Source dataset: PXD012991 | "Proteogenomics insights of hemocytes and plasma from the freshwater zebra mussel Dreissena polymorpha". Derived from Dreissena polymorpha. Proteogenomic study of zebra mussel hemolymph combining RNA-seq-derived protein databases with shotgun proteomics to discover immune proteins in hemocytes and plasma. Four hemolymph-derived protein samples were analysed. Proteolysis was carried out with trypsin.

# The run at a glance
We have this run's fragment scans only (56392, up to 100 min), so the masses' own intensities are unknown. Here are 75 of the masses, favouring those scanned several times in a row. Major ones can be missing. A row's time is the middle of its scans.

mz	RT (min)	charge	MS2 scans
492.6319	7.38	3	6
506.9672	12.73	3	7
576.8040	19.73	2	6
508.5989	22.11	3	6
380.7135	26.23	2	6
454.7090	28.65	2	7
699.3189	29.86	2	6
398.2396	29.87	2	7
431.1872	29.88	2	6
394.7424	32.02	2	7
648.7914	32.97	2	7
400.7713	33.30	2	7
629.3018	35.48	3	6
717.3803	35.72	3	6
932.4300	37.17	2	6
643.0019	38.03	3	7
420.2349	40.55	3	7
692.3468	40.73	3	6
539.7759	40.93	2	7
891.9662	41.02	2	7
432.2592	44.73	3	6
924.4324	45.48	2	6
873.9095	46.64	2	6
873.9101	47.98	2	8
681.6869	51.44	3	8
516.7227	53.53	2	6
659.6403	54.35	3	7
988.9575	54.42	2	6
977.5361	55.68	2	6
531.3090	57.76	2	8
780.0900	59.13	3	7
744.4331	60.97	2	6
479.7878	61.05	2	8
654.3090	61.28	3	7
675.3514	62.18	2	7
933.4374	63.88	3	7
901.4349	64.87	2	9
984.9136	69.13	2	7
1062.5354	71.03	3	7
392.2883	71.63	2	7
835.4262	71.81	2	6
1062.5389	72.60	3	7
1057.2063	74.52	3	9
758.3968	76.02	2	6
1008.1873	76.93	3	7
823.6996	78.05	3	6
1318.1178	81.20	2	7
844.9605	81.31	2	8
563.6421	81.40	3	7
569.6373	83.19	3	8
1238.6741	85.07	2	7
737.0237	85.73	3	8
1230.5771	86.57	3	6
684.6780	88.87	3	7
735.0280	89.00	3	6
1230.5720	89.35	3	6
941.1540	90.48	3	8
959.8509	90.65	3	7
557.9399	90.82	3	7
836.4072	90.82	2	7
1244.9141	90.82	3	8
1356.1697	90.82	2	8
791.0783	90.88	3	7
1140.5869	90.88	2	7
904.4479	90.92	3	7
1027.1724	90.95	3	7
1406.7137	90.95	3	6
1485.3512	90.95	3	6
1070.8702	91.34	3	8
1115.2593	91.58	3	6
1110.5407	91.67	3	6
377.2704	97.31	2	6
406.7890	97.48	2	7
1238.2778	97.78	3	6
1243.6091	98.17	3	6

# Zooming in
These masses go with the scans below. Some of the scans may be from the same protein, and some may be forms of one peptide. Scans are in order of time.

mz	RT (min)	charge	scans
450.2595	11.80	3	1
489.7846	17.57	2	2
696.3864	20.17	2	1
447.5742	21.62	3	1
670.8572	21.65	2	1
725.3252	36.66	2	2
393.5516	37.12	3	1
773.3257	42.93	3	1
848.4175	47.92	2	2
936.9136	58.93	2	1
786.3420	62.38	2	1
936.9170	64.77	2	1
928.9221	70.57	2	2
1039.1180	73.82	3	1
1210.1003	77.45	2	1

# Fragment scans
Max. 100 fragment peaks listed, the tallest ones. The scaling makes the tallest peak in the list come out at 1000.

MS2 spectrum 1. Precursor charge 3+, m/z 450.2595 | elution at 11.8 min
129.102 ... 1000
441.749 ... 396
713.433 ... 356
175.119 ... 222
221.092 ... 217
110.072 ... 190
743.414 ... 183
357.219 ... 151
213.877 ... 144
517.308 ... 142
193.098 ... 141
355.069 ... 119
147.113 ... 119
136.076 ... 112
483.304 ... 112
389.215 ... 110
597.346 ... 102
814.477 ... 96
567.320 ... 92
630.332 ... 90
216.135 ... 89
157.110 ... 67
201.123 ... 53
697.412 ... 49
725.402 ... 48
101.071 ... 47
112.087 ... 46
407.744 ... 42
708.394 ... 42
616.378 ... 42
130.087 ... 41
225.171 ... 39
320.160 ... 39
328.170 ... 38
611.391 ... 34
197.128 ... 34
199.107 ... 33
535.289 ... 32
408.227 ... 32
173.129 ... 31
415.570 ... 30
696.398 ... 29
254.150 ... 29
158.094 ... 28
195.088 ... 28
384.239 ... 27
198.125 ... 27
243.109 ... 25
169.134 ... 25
Proposed peptides:
1) SKGYVTPVKNQK: 0.99
Ions assigned: 147.113 y1+, 389.215 y3+, 517.308 y4+, 616.378 y5+, 713.433 y6+, 357.219 y6++, 814.477 y7+, 407.744 y7++, 567.320 y10++, 216.135 b2+, 535.289 b5+, 129.102 y1-H2O+, 130.087 y1-NH3+, 696.398 y6-NH3+, 198.125 b2-H2O+, 199.107 b2-NH3+, 320.160 internal-GYV, 101.071 imm(Q), 136.076 imm(Y)

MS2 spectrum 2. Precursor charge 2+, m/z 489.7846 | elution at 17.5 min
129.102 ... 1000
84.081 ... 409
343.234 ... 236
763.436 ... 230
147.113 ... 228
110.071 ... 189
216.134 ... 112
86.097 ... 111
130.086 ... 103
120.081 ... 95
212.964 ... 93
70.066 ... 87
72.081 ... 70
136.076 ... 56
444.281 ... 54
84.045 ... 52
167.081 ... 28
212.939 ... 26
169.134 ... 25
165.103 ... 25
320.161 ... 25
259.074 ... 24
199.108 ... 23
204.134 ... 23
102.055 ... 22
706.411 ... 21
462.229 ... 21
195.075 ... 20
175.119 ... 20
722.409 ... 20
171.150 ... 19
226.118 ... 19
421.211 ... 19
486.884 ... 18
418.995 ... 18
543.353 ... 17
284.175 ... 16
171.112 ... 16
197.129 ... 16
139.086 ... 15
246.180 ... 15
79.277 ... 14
Against scan 1, the neutral mass is about 370.20 Da lighter. Recurring here: that scan's b2+ and y1+. Moved by the same mass: scan 1's y5+ to 246.180 (y2+ here), y6+ to 343.234 (y3+ here), y7+ to 444.281 (y4+ here).
Proposed peptides:
1) SKGYVTPVK: 0.99
Ions assigned: 147.113 y1+, 246.180 y2+, 343.234 y3+, 444.281 y4+, 543.353 y5+, 706.411 y6+, 763.436 y7+, 216.134 b2+, 129.102 y1-H2O+, 130.086 y1-NH3+, 199.108 b2-NH3+, 320.161 internal-GYV, 421.211 internal-GYVT, 70.066 imm(P), 72.081 imm(V), 84.081 imm(K-NH3), 136.076 imm(Y)

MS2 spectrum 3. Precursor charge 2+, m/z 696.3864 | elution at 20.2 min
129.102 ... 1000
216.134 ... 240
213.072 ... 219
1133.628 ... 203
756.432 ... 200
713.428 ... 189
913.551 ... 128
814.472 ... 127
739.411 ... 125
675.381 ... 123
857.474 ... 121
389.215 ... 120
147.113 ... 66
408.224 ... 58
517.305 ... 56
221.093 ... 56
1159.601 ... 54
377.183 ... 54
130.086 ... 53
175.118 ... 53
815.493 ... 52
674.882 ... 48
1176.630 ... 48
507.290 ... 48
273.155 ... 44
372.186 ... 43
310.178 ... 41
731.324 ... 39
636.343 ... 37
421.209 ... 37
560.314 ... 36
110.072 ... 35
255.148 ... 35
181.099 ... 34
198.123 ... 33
Compared with scan 1, the neutral mass is about 43.00 Da heavier. The peaks in common include scan 1's b2+, y1+ and y3+. Shifted by that mass: scan 1's y4+ to 560.314, y6+ to 756.432, y7+ to 857.474.
Proposed peptides:
1) SKGYVTPVK[+43.0058]NQK: 0.80
Ions assigned: 147.113 y1+, 389.215 y3+, 560.314 y4+, 756.432 y6+, 857.474 y7+, 1176.630 y10+, 216.134 b2+, 273.155 b3+, 636.343 b6+, 129.102 y1-H2O+, 130.086 y1-NH3+, 372.186 y3-NH3+, 739.411 y6-NH3+, 1159.601 y10-NH3+, 198.123 b2-H2O+, 255.148 b3-H2O+, 408.224 b8-NH3++, 421.209 internal-GYVT

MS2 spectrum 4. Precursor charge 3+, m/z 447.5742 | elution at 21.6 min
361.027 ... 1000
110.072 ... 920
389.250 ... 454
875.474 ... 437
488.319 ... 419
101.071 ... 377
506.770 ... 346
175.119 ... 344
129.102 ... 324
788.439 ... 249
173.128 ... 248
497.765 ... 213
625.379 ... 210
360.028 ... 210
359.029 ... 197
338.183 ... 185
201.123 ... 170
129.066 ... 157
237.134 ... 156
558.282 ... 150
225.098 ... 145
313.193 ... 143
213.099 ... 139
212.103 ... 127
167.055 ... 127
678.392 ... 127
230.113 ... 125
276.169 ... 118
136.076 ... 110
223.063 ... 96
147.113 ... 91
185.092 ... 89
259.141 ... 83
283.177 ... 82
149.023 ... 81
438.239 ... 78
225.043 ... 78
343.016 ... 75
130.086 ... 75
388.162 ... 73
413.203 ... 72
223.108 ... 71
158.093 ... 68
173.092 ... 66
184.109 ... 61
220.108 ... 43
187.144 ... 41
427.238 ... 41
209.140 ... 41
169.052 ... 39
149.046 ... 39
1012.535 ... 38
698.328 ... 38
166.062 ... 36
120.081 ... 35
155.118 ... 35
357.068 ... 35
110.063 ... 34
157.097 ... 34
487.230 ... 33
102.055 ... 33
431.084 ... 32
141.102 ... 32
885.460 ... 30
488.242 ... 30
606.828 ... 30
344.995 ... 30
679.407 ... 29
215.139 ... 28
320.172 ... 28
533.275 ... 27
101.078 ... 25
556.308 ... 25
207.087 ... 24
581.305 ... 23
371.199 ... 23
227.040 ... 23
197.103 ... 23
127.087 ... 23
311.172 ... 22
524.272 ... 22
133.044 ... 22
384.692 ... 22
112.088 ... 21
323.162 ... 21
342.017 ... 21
Proposed peptides:
1) GATVHSYHVITR: 0.99
Ions assigned: 175.119 y1+, 276.169 y2+, 389.250 y3+, 488.319 y4+, 625.379 y5+, 313.193 y5++, 788.439 y6+, 875.474 y7+, 438.239 y7++, 1012.535 y8+, 506.770 y8++, 556.308 y9++, 606.828 y10++, 129.066 b2+, 230.113 b3+, 533.275 b10++, 158.093 y1-NH3+, 259.141 y2-NH3+, 497.765 y8-H2O++, 212.103 b3-H2O+, 311.172 b4-H2O+, 698.328 b7-H2O+, 524.272 b10-H2O++, 101.071 a2+, 173.092 internal-AT, 173.128 internal-TV-CO, 187.144 internal-IT-CO, 197.103 internal-HS-CO, 201.123 internal-TV, 207.087 internal-HS-H2O, 209.140 internal-VH-CO, 215.139 internal-IT, 225.098 internal-HS, 237.134 internal-VH, 320.172 internal-TVH-H2O, 338.183 internal-TVH, 388.162 internal-HSY, 487.230 internal-VHSY, 110.072 imm(H), 112.088 imm(R-NH3), 136.076 imm(Y)

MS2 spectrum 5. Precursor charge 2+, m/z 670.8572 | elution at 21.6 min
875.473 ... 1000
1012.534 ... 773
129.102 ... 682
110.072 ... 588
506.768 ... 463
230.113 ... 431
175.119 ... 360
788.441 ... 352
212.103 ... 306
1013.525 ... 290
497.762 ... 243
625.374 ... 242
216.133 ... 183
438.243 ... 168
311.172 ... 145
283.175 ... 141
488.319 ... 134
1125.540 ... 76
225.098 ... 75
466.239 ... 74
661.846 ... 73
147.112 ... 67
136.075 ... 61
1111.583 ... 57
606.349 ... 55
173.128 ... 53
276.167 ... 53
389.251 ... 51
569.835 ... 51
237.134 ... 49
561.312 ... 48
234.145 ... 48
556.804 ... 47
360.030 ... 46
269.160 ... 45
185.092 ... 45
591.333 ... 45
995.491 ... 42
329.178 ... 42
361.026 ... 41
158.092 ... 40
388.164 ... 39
The same neutral mass as scan 4, in a different charge state and at about the same time. Shared peaks include scan 4's y3+, y4+, y5+, y6+, y7+, y7++, y8+ and y8++.
Proposed peptides:
1) GATVHSYHVITR: 0.99
Ions assigned: 175.119 y1+, 276.167 y2+, 389.251 y3+, 488.319 y4+, 625.374 y5+, 788.441 y6+, 875.473 y7+, 438.243 y7++, 1012.534 y8+, 506.768 y8++, 230.113 b3+, 329.178 b4+, 466.239 b5+, 158.092 y1-NH3+, 497.762 y8-H2O++, 212.103 b3-H2O+, 311.172 b4-H2O+, 661.846 prec-H2O++, 225.098 internal-HS, 237.134 internal-VH, 388.164 internal-HSY, 110.072 imm(H), 136.075 imm(Y)

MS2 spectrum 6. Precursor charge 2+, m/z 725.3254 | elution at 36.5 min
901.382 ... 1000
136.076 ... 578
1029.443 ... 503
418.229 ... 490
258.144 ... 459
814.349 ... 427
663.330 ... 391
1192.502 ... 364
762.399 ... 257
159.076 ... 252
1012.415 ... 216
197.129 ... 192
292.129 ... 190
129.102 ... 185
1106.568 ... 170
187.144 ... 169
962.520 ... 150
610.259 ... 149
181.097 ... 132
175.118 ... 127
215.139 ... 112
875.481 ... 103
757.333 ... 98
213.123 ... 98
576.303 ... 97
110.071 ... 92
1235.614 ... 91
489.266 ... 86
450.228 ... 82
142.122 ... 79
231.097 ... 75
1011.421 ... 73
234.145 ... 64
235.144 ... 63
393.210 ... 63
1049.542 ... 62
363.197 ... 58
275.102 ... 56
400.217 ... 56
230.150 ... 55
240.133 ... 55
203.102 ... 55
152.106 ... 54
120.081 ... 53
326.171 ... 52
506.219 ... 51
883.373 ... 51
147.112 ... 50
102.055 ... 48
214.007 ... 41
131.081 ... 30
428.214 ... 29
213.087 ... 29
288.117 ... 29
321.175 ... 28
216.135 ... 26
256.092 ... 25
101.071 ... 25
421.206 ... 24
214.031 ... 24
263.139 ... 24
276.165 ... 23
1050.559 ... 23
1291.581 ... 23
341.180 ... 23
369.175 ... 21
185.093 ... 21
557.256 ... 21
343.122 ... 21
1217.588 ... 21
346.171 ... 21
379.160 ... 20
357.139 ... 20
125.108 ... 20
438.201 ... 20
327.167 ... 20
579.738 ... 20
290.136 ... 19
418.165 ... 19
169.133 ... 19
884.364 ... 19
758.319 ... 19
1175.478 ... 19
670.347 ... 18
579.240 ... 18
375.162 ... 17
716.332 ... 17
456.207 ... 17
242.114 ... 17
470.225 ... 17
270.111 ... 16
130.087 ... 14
Proposed peptides:
1) TGVYQSGFC[+57.0215]SSTR: 0.99
Ions assigned: 175.118 y1+, 276.165 y2+, 363.197 y3+, 450.228 y4+, 610.259 y5+, 757.333 y6+, 814.349 y7+, 901.382 y8+, 1029.443 y9+, 1192.502 y10+, 1291.581 y11+, 159.076 b2+, 258.144 b3+, 421.206 b4+, 346.171 y3-NH3+, 883.373 y8-H2O+, 884.364 y8-NH3+, 1011.421 y9-H2O+, 1012.415 y9-NH3+, 506.219 y9-H2O++, 1175.478 y10-NH3+, 240.133 b3-H2O+, 131.081 a2+, 230.150 a3+, 393.210 a4+, 235.144 internal-VY-CO, 263.139 internal-VY, 292.129 internal-YQ, 379.160 internal-YQS, 101.071 imm(Q), 120.081 imm(F), 136.076 imm(Y)
Probable co-eluting peptide: LTEGSSLVSSAPSSK (2+, m/z 725.38): 147.112 y1+, 215.139 b2+, 234.145 y2+, 321.175 y3+, 418.229 y4+, 489.266 y5+, 663.330 y7+, 762.399 y8+, 875.481 y9+, 1049.542 y11+, 1106.568 y12+, 1235.614 y13+

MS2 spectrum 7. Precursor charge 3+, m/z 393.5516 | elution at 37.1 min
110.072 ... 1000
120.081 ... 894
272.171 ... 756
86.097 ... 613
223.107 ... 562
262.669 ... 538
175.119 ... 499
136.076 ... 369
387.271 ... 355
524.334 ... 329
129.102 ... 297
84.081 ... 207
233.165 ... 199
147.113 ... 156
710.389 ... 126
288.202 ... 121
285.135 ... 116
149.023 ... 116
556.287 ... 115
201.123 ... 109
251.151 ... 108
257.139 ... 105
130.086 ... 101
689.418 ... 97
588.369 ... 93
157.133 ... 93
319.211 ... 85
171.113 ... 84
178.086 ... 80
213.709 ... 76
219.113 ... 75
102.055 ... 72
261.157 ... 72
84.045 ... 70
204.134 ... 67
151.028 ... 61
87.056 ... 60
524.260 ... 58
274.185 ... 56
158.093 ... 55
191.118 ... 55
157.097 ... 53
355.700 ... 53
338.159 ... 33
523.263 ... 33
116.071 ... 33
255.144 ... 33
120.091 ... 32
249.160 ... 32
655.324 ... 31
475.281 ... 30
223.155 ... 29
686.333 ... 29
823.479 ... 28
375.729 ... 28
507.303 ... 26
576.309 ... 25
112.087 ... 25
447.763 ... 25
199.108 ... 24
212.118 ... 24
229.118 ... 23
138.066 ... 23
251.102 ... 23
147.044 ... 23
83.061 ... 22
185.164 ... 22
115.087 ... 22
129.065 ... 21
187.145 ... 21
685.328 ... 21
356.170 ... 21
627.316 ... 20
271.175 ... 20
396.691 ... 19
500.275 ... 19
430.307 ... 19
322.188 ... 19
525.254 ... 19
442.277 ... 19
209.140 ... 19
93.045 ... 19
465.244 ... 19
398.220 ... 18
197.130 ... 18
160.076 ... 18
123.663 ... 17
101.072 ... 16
Proposed peptides:
1) HFALGEHVLR: 0.99
Ions assigned: 175.119 y1+, 288.202 y2+, 387.271 y3+, 524.334 y4+, 262.669 y4++, 710.389 y6+, 355.700 y6++, 823.479 y7+, 447.763 y8++, 285.135 b2+, 356.170 b3+, 655.324 b6+, 396.691 b7++, 158.093 y1-NH3+, 271.175 y2-NH3+, 507.303 y4-NH3+, 338.159 b3-H2O+, 257.139 a2+, 171.113 internal-LG, 191.118 internal-FA-CO, 219.113 internal-FA, 84.045 imm(E-H2O), 86.097 imm(L/I), 102.055 imm(E), 110.072 imm(H), 112.087 imm(R-NH3), 120.081 imm(F)

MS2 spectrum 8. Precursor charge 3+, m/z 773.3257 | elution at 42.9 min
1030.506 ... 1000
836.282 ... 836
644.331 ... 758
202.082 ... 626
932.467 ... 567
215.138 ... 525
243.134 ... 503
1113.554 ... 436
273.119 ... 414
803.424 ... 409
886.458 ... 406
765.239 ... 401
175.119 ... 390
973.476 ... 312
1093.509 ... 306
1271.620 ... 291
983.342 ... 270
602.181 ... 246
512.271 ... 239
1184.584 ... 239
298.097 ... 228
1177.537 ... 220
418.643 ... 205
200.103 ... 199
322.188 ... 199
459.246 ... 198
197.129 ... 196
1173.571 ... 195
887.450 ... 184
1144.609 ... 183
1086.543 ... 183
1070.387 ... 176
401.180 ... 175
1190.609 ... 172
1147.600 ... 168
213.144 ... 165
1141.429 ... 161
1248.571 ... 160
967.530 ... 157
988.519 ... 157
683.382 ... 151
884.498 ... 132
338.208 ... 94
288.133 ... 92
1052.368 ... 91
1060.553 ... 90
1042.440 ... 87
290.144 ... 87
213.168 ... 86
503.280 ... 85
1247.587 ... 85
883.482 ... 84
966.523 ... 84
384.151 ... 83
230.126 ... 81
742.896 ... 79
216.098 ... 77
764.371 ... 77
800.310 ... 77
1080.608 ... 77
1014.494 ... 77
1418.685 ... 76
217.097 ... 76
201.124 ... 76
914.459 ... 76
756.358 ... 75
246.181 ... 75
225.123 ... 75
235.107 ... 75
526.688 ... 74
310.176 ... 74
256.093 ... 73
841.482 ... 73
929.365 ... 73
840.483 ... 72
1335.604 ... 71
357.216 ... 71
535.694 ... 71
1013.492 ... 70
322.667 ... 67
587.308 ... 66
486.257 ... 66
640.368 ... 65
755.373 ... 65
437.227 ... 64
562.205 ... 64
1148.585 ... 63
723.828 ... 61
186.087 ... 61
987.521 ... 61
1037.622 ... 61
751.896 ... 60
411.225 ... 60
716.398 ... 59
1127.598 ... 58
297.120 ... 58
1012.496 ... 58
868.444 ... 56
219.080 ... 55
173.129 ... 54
Proposed peptides:
1) HC[+57.0215]GSC[+57.0215]YAFSAM[+15.9949]GSLEGQHFR: 0.99
Ions assigned: 175.119 y1+, 322.188 y2+, 459.246 y3+, 230.126 y3++, 587.308 y4+, 644.331 y5+, 322.667 y5++, 886.458 y7+, 973.476 y8+, 1030.506 y9+, 1177.537 y10+, 1248.571 y11+, 1335.604 y12+, 298.097 b2+, 602.181 b5+, 765.239 b6+, 836.282 b7+, 418.643 b7++, 983.342 b8+, 1070.387 b9+, 535.694 b9++, 1141.429 b10+, 755.373 y6-H2O+, 868.444 y7-H2O+, 1012.496 y9-H2O+, 1013.492 y9-NH3+, 1184.584 y11-CH4SO+, 1271.620 y12-CH4SO+, 1418.685 y13-CH4SO+, 1052.368 b9-H2O+, 526.688 b9-H2O++, 562.205 b10-H2O++, 173.129 internal-SL-CO, 186.087 internal-GQ, 201.124 internal-SL, 215.138 internal-LE-CO, 219.080 internal-AM[+15.9949], 225.123 internal-LE-H2O, 235.107 internal-YA, 243.134 internal-LE, 1014.494 y9-NH3+ isotope

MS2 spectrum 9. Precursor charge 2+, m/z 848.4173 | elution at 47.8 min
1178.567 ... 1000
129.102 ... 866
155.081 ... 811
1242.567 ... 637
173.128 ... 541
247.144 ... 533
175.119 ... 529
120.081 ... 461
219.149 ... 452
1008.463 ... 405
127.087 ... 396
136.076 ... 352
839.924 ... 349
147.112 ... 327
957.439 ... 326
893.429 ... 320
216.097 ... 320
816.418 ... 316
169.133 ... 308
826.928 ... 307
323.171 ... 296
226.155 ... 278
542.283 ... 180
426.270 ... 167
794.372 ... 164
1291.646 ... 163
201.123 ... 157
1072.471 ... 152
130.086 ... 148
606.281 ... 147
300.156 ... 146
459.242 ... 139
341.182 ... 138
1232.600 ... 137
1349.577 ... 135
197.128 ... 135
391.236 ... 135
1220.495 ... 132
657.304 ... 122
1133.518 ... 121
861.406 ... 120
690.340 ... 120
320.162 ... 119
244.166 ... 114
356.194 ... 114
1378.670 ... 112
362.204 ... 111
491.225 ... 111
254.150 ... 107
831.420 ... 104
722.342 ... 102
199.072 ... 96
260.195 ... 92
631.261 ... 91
Proposed peptides:
1) GPVSIGIDVHDM[+15.9949]HFR: 0.99
Ions assigned: 175.119 y1+, 459.242 y3+, 606.281 y4+, 957.439 y7+, 1072.471 y8+, 1242.567 y10+, 155.081 b2+, 254.150 b3+, 341.182 b4+, 542.283 y4-CH4SO+, 794.372 y6-CH4SO+, 1008.463 y8-CH4SO+, 1178.567 y10-CH4SO+, 1291.646 y11-CH4SO+, 323.171 b4-H2O+, 127.087 a2+, 226.155 a3+, 816.418 prec-CH4SO++, 120.081 imm(F)

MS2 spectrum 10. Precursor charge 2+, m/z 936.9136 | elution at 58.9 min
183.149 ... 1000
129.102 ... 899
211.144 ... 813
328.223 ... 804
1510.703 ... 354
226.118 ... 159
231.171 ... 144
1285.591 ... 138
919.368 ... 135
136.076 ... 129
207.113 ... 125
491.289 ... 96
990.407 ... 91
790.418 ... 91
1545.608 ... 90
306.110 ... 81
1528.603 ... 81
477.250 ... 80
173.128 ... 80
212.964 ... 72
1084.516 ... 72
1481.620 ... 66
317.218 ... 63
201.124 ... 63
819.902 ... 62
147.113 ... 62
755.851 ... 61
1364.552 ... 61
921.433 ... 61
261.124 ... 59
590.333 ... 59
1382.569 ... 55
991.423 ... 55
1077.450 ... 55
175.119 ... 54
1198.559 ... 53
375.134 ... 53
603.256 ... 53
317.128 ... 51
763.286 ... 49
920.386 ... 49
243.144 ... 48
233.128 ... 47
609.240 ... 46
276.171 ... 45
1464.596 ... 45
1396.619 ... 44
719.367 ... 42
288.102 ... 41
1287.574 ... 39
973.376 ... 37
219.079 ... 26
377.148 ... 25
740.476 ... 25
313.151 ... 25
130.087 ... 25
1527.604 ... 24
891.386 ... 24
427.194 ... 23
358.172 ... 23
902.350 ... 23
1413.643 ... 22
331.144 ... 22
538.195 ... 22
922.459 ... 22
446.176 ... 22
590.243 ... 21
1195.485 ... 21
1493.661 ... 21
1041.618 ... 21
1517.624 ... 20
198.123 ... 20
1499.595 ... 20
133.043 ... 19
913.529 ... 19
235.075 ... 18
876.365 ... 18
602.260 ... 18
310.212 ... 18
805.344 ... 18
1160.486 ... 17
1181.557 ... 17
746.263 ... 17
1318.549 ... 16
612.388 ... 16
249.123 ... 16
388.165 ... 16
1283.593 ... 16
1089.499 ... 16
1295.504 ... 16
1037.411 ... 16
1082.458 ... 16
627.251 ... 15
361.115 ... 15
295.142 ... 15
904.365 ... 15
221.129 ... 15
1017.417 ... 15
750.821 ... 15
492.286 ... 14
Proposed peptides:
1) NKDNMC[+57.0215]GVASM[+15.9949]ASYPIV: 0.45
2) NKDNMC[+57.0215]GVASM[+15.9949]ASYPLV: 0.45
Ions assigned under the best match: 231.171 y2+, 328.223 y3+, 491.289 y4+, 243.144 b2+, 358.172 b3+, 603.256 b5+, 763.286 b6+, 919.368 b8+, 990.407 b9+, 1077.450 b10+, 1295.504 b12+, 1382.569 b13+, 1545.608 b14+, 310.212 y3-H2O+, 226.118 b2-NH3+, 746.263 b6-NH3+, 902.350 b8-NH3+, 973.376 b9-NH3+, 1160.486 b11-CH4SO+, 1318.549 b13-CH4SO+, 1364.552 b13-H2O+, 1481.620 b14-CH4SO+, 1527.604 b14-H2O+, 1528.603 b14-NH3+, 891.386 a8+, 1517.624 a14+, 288.102 internal-ASM[+15.9949]-H2O, 306.110 internal-ASM[+15.9949], 317.128 internal-C[+57.0215]GV, 361.115 internal-DNM, 377.148 internal-ASM[+15.9949]A, 388.165 internal-C[+57.0215]GVA, 133.043 imm(C(cam)), 136.076 imm(Y)

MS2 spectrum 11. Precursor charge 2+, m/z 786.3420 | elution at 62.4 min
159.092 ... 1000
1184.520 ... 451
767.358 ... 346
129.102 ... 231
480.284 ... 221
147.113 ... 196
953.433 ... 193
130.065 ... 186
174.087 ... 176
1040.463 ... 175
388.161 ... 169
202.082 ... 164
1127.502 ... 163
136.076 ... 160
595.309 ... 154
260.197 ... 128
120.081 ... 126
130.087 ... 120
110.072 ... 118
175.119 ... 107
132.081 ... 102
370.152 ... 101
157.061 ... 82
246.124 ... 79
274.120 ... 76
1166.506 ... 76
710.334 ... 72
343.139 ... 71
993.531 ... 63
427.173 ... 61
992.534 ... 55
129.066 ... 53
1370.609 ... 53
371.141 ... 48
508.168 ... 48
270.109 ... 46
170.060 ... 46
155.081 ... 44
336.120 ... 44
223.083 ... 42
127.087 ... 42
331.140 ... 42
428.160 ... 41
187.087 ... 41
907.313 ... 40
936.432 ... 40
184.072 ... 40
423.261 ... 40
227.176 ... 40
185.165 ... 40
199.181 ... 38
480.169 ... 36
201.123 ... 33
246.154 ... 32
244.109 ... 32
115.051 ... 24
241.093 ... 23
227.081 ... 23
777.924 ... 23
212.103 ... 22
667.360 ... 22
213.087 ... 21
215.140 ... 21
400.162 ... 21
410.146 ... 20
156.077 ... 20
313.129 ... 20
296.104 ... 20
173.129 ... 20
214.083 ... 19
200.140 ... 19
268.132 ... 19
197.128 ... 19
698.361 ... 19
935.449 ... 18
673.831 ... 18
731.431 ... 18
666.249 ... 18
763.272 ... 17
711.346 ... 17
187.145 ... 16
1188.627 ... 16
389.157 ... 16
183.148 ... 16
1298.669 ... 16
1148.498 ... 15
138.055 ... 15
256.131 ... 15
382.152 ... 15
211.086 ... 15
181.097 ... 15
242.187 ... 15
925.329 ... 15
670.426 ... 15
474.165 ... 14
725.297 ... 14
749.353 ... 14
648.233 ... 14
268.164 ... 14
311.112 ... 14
Proposed peptides:
1) NSWGSSWGDDGYIK: 0.99
Ions assigned: 147.113 y1+, 260.197 y2+, 423.261 y3+, 480.284 y4+, 595.309 y5+, 710.334 y6+, 767.358 y7+, 953.433 y8+, 1040.463 y9+, 1127.502 y10+, 1184.520 y11+, 1370.609 y12+, 202.082 b2+, 388.161 b3+, 129.102 y1-H2O+, 130.087 y1-NH3+, 242.187 y2-H2O+, 749.353 y7-H2O+, 1166.506 y11-H2O+, 184.072 b2-H2O+, 370.152 b3-H2O+, 427.173 b4-H2O+, 428.160 b4-NH3+, 174.087 a2+, 244.109 internal-WG, 246.124 internal-SW-CO, 274.120 internal-SW, 313.129 internal-SWG-H2O, 331.140 internal-SWG, 336.120 internal-DGY, 474.165 internal-WGDD, 136.076 imm(Y), 159.092 imm(W)

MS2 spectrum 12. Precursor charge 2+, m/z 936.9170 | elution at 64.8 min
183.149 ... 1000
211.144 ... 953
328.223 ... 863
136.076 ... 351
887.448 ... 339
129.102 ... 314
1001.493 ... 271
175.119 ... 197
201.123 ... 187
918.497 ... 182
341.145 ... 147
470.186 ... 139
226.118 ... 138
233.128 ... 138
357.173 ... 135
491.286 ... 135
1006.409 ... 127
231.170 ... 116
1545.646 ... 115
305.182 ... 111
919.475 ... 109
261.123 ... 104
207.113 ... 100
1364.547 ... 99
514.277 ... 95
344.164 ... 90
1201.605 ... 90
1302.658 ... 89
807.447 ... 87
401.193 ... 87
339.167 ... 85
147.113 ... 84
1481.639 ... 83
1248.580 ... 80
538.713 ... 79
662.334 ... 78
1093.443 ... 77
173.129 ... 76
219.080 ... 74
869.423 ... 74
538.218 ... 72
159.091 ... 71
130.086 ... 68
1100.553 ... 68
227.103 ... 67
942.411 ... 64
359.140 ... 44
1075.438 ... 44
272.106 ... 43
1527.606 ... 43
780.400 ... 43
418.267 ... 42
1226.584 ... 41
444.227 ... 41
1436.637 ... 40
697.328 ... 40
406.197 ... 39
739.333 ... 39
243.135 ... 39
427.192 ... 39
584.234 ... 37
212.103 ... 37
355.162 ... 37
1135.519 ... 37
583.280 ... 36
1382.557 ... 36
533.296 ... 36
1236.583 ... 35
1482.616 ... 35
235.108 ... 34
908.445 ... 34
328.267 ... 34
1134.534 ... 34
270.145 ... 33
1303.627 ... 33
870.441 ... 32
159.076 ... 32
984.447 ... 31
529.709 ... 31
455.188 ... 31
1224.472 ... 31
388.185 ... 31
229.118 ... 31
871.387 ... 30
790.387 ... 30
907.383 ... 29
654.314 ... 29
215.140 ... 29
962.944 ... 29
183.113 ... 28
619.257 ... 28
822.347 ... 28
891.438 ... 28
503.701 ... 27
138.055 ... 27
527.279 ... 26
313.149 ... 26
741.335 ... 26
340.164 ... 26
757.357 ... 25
Proposed peptides:
1) NKDNM[+15.9949]C[+57.0215]GVASMASYPIV: 0.45
2) NKDNM[+15.9949]C[+57.0215]GVASMASYPLV: 0.45
Ions assigned under the best match: 231.170 y2+, 328.223 y3+, 491.286 y4+, 780.400 y7+, 619.257 b5+, 1006.409 b9+, 503.701 b9++, 1093.443 b10+, 1224.472 b11+, 1382.557 b13+, 1236.583 y12-H2O+, 871.387 y16-NH3++, 226.118 b2-NH3+, 340.164 b3-H2O+, 341.145 b3-NH3+, 455.188 b4-NH3+, 942.411 b9-CH4SO+, 1075.438 b10-H2O+, 538.218 b10-H2O++, 538.713 b10-NH3++, 1364.547 b13-H2O+, 1527.606 b14-H2O+, 136.076 imm(Y)

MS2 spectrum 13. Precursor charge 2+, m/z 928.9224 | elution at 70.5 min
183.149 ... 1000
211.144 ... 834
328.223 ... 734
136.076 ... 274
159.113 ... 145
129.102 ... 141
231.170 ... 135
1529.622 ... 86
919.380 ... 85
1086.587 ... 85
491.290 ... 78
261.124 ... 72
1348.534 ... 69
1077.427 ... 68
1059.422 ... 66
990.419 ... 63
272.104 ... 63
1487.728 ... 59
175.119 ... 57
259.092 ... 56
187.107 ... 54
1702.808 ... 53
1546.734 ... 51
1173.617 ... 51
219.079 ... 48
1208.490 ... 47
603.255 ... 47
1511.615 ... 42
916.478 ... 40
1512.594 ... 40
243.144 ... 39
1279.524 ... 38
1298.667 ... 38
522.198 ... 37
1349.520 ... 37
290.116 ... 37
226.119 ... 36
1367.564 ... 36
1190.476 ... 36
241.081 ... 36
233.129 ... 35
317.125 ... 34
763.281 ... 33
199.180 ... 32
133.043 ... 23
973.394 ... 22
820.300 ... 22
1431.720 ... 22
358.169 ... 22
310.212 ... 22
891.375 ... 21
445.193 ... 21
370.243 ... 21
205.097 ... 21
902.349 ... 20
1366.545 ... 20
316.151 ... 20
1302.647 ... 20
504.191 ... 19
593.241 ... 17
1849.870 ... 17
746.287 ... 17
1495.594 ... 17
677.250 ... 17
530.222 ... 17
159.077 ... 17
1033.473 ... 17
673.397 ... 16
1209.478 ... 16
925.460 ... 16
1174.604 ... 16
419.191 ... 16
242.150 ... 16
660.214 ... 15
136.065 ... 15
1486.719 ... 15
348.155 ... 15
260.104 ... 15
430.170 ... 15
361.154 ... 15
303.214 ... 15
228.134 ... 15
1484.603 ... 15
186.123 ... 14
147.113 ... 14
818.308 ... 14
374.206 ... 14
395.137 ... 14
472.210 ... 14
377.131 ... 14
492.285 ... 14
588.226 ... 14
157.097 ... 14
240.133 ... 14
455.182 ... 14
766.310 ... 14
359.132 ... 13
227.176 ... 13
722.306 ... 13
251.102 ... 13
Proposed peptides:
1) NKDNMC[+57.0215]GVASMASYPIV: 0.50
2) NKDNMC[+57.0215]GVASMASYPLV: 0.50
Ions assigned under the best match: 231.170 y2+, 328.223 y3+, 491.290 y4+, 243.144 b2+, 358.169 b3+, 472.210 b4+, 603.255 b5+, 763.281 b6+, 820.300 b7+, 919.380 b8+, 990.419 b9+, 1077.427 b10+, 1208.490 b11+, 1279.524 b12+, 1366.545 b13+, 1529.622 b14+, 310.212 y3-H2O+, 226.119 b2-NH3+, 455.182 b4-NH3+, 902.349 b8-NH3+, 973.394 b9-NH3+, 1059.422 b10-H2O+, 530.222 b10-H2O++, 1190.476 b11-H2O+, 1348.534 b13-H2O+, 1349.520 b13-NH3+, 1511.615 b14-H2O+, 1512.594 b14-NH3+, 891.375 a8+, 228.134 internal-GVA, 272.104 internal-ASM-H2O, 290.116 internal-ASM, 317.125 internal-C[+57.0215]GV, 348.155 internal-SYP, 361.154 internal-ASMA, 374.206 internal-YPI, 419.191 internal-ASYP, 133.043 imm(C(cam)), 136.076 imm(Y)
Probable co-eluting peptide: SVEEVC[+57.0215]SFFGVDEESGLNEEQIRK (3+, m/z 929.76): 147.113 y1+, 187.107 b2+, 303.214 y2+, 316.151 b3+, 445.193 b4+, 673.397 y5+, 1086.587 y9+, 1173.617 y10+, 1546.734 y13+

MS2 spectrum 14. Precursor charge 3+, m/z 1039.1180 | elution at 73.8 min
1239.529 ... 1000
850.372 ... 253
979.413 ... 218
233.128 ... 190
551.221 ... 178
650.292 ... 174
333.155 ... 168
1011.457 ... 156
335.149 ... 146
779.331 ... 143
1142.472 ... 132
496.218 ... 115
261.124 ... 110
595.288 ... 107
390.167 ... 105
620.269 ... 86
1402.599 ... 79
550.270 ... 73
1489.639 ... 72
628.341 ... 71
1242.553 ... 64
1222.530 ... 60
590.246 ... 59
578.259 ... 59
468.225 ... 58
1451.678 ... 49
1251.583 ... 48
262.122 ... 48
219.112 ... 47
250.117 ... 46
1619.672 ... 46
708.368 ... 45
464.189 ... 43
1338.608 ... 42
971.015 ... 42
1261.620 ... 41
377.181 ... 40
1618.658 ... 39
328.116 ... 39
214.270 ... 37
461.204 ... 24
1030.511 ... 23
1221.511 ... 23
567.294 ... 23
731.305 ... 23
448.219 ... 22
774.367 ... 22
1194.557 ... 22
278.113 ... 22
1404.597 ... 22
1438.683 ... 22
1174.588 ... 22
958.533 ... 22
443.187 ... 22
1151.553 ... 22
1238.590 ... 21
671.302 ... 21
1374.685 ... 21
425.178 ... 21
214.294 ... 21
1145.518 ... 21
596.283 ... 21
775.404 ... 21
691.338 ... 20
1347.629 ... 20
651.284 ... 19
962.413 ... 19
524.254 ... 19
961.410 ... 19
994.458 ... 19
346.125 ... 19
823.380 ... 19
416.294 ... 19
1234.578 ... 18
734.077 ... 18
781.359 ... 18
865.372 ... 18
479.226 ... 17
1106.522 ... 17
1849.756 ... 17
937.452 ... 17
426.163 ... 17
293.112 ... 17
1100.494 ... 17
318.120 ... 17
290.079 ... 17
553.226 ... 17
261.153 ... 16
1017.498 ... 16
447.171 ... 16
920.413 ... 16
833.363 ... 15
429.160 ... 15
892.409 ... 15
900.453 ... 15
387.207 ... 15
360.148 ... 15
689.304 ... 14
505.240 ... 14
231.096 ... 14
Proposed peptides:
1) AFNYVIDNGGVDTEESYPYEAEVSEC[+57.0215]R with an M+2 precursor: 0.98
Ions assigned: 335.149 y2+, 464.189 y3+, 551.221 y4+, 650.292 y5+, 779.331 y6+, 390.167 y6++, 850.372 y7+, 979.413 y8+, 1142.472 y9+, 1239.529 y10+, 620.269 y10++, 1402.599 y11+, 1489.639 y12+, 1618.658 y13+, 219.112 b2+, 333.155 b3+, 496.218 b4+, 595.288 b5+, 708.368 b6+, 937.452 b8+, 994.458 b9+, 318.120 y2-NH3+, 447.171 y3-NH3+, 961.410 y8-H2O+, 1221.511 y10-H2O+, 578.259 b5-NH3+, 691.338 b6-NH3+, 920.413 b8-NH3+, 468.225 a4+, 567.294 a5+, 231.096 internal-TE, 233.128 internal-YP-CO, 250.117 internal-NY-CO, 261.124 internal-YP, 278.113 internal-NY, 290.079 internal-EC[+57.0215], 293.112 internal-YE, 328.116 internal-DTE-H2O, 346.125 internal-DTE, 377.181 internal-NYV, 425.178 internal-FNY, 461.204 internal-PYEA, 553.226 internal-YPYE, 590.246 internal-PYEAE, 962.413 y8-H2O+ isotope, 1619.672 y13+ isotope

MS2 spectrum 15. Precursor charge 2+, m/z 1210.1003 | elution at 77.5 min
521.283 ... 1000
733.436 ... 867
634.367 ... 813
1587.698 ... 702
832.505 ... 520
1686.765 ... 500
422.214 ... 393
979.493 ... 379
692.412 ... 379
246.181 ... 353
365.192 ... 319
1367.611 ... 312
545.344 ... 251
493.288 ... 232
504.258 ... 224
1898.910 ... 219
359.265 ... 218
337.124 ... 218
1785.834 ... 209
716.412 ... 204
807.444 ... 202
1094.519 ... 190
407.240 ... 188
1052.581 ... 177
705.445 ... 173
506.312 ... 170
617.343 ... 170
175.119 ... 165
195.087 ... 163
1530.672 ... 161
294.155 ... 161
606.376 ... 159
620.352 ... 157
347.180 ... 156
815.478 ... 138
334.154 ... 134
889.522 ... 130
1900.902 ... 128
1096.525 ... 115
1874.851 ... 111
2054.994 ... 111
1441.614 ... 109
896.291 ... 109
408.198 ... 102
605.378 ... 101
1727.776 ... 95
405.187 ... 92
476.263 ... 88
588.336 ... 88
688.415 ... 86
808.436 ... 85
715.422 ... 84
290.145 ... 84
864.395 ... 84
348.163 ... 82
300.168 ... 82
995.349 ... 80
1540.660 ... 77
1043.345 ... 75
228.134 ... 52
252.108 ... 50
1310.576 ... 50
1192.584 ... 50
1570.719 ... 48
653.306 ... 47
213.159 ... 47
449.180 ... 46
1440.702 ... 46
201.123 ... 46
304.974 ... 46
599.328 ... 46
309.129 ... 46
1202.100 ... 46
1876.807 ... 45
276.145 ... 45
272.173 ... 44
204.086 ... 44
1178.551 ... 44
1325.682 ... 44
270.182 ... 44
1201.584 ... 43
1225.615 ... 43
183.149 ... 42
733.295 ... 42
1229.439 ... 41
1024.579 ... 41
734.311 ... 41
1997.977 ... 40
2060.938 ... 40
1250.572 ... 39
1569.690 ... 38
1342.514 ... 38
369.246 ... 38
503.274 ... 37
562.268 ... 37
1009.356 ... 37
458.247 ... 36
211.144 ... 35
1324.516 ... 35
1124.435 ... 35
Proposed peptides:
1) LNHGVLVVGYGTDDGDDFWIVK: 0.98
Ions assigned: 246.181 y2+, 359.265 y3+, 545.344 y4+, 692.412 y5+, 807.444 y6+, 979.493 y8+, 1094.519 y9+, 1310.576 y11+, 1367.611 y12+, 1530.672 y13+, 1587.698 y14+, 1686.765 y15+, 1785.834 y16+, 1898.910 y17+, 1997.977 y18+, 2054.994 y19+, 1096.525 y20++, 228.134 b2+, 365.192 b3+, 422.214 b4+, 521.283 b5+, 634.367 b6+, 733.436 b7+, 832.505 b8+, 889.522 b9+, 1052.581 b10+, 1325.682 b13+, 1440.702 b14+, 1727.776 b17+, 864.395 b17++, 1874.851 b18+, 2060.938 b19+, 1569.690 y14-H2O+, 347.180 b3-H2O+, 348.163 b3-NH3+, 405.187 b4-NH3+, 503.274 b5-H2O+, 504.258 b5-NH3+, 617.343 b6-NH3+, 715.422 b7-H2O+, 716.412 b7-NH3+, 815.478 b8-NH3+, 493.288 a5+, 705.445 a7+, 1201.584 prec-NH3++, 195.087 internal-HG, 213.159 internal-VL, 252.108 internal-NH, 270.182 internal-GVL, 272.173 internal-WI-CO, 294.155 internal-HGV, 300.168 internal-WI, 309.129 internal-NHG, 334.154 internal-FW, 407.240 internal-HGVL, 408.198 internal-NHGV, 449.180 internal-DFW, 562.268 internal-DFWI

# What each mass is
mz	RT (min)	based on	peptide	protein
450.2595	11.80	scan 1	SKGYVTPVKNQK	Cathepsin L (A0A9D4RHW8)
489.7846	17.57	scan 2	SKGYVTPVK	Cathepsin L (A0A9D4RHW8)
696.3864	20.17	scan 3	SKGYVTPVK[+43.0058]NQK (uncertain)	Cathepsin L (A0A9D4RHW8), if the peptide is right
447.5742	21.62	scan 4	GATVHSYHVITR	Cathepsin L (A0A9D4RHW8)
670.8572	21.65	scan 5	GATVHSYHVITR	Cathepsin L (A0A9D4RHW8)
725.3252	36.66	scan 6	TGVYQSGFC[+57.0215]SSTR	Cathepsin L (A0A9D4RHW8)
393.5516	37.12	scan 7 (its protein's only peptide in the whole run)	HFALGEHVLR	PH domain-containing protein (A0A9D4JGP4) (rests on one peptide)
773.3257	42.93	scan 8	HC[+57.0215]GSC[+57.0215]YAFSAM[+15.9949]GSLEGQHFR	Cathepsin L (A0A9D4RHW8)
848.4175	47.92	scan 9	GPVSIGIDVHDM[+15.9949]HFR	Cathepsin L (A0A9D4RHW8)
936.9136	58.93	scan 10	NKDNMC[+57.0215]GVASM[+15.9949]ASYPIV (I or L uncertain)	Cathepsin L (A0A9D4RHW8)
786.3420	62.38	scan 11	NSWGSSWGDDGYIK	Cathepsin L (A0A9D4RHW8)
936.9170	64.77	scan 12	NKDNM[+15.9949]C[+57.0215]GVASMASYPIV (I or L uncertain)	Cathepsin L (A0A9D4RHW8)
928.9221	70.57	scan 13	NKDNMC[+57.0215]GVASMASYPIV (I or L uncertain)	Cathepsin L (A0A9D4RHW8)
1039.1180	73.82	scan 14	AFNYVIDNGGVDTEESYPYEAEVSEC[+57.0215]R with an M+2 precursor	Cathepsin L (A0A9D4RHW8)
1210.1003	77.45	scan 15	LNHGVLVVGYGTDDGDDFWIVK	Cathepsin L (A0A9D4RHW8)

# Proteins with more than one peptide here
- Scans 1, 2, 4, 5, 6, 8, 9, 10, 11, 12, 13, 14 and 15: 10 peptides of Cathepsin L (DPMN_031293, A0A9D4RHW8). These scans cover residues 151-182, 217-243, 250-261, 275-289, 293-341 and 345-361 of its 361 residues. Scan 3 may belong here too.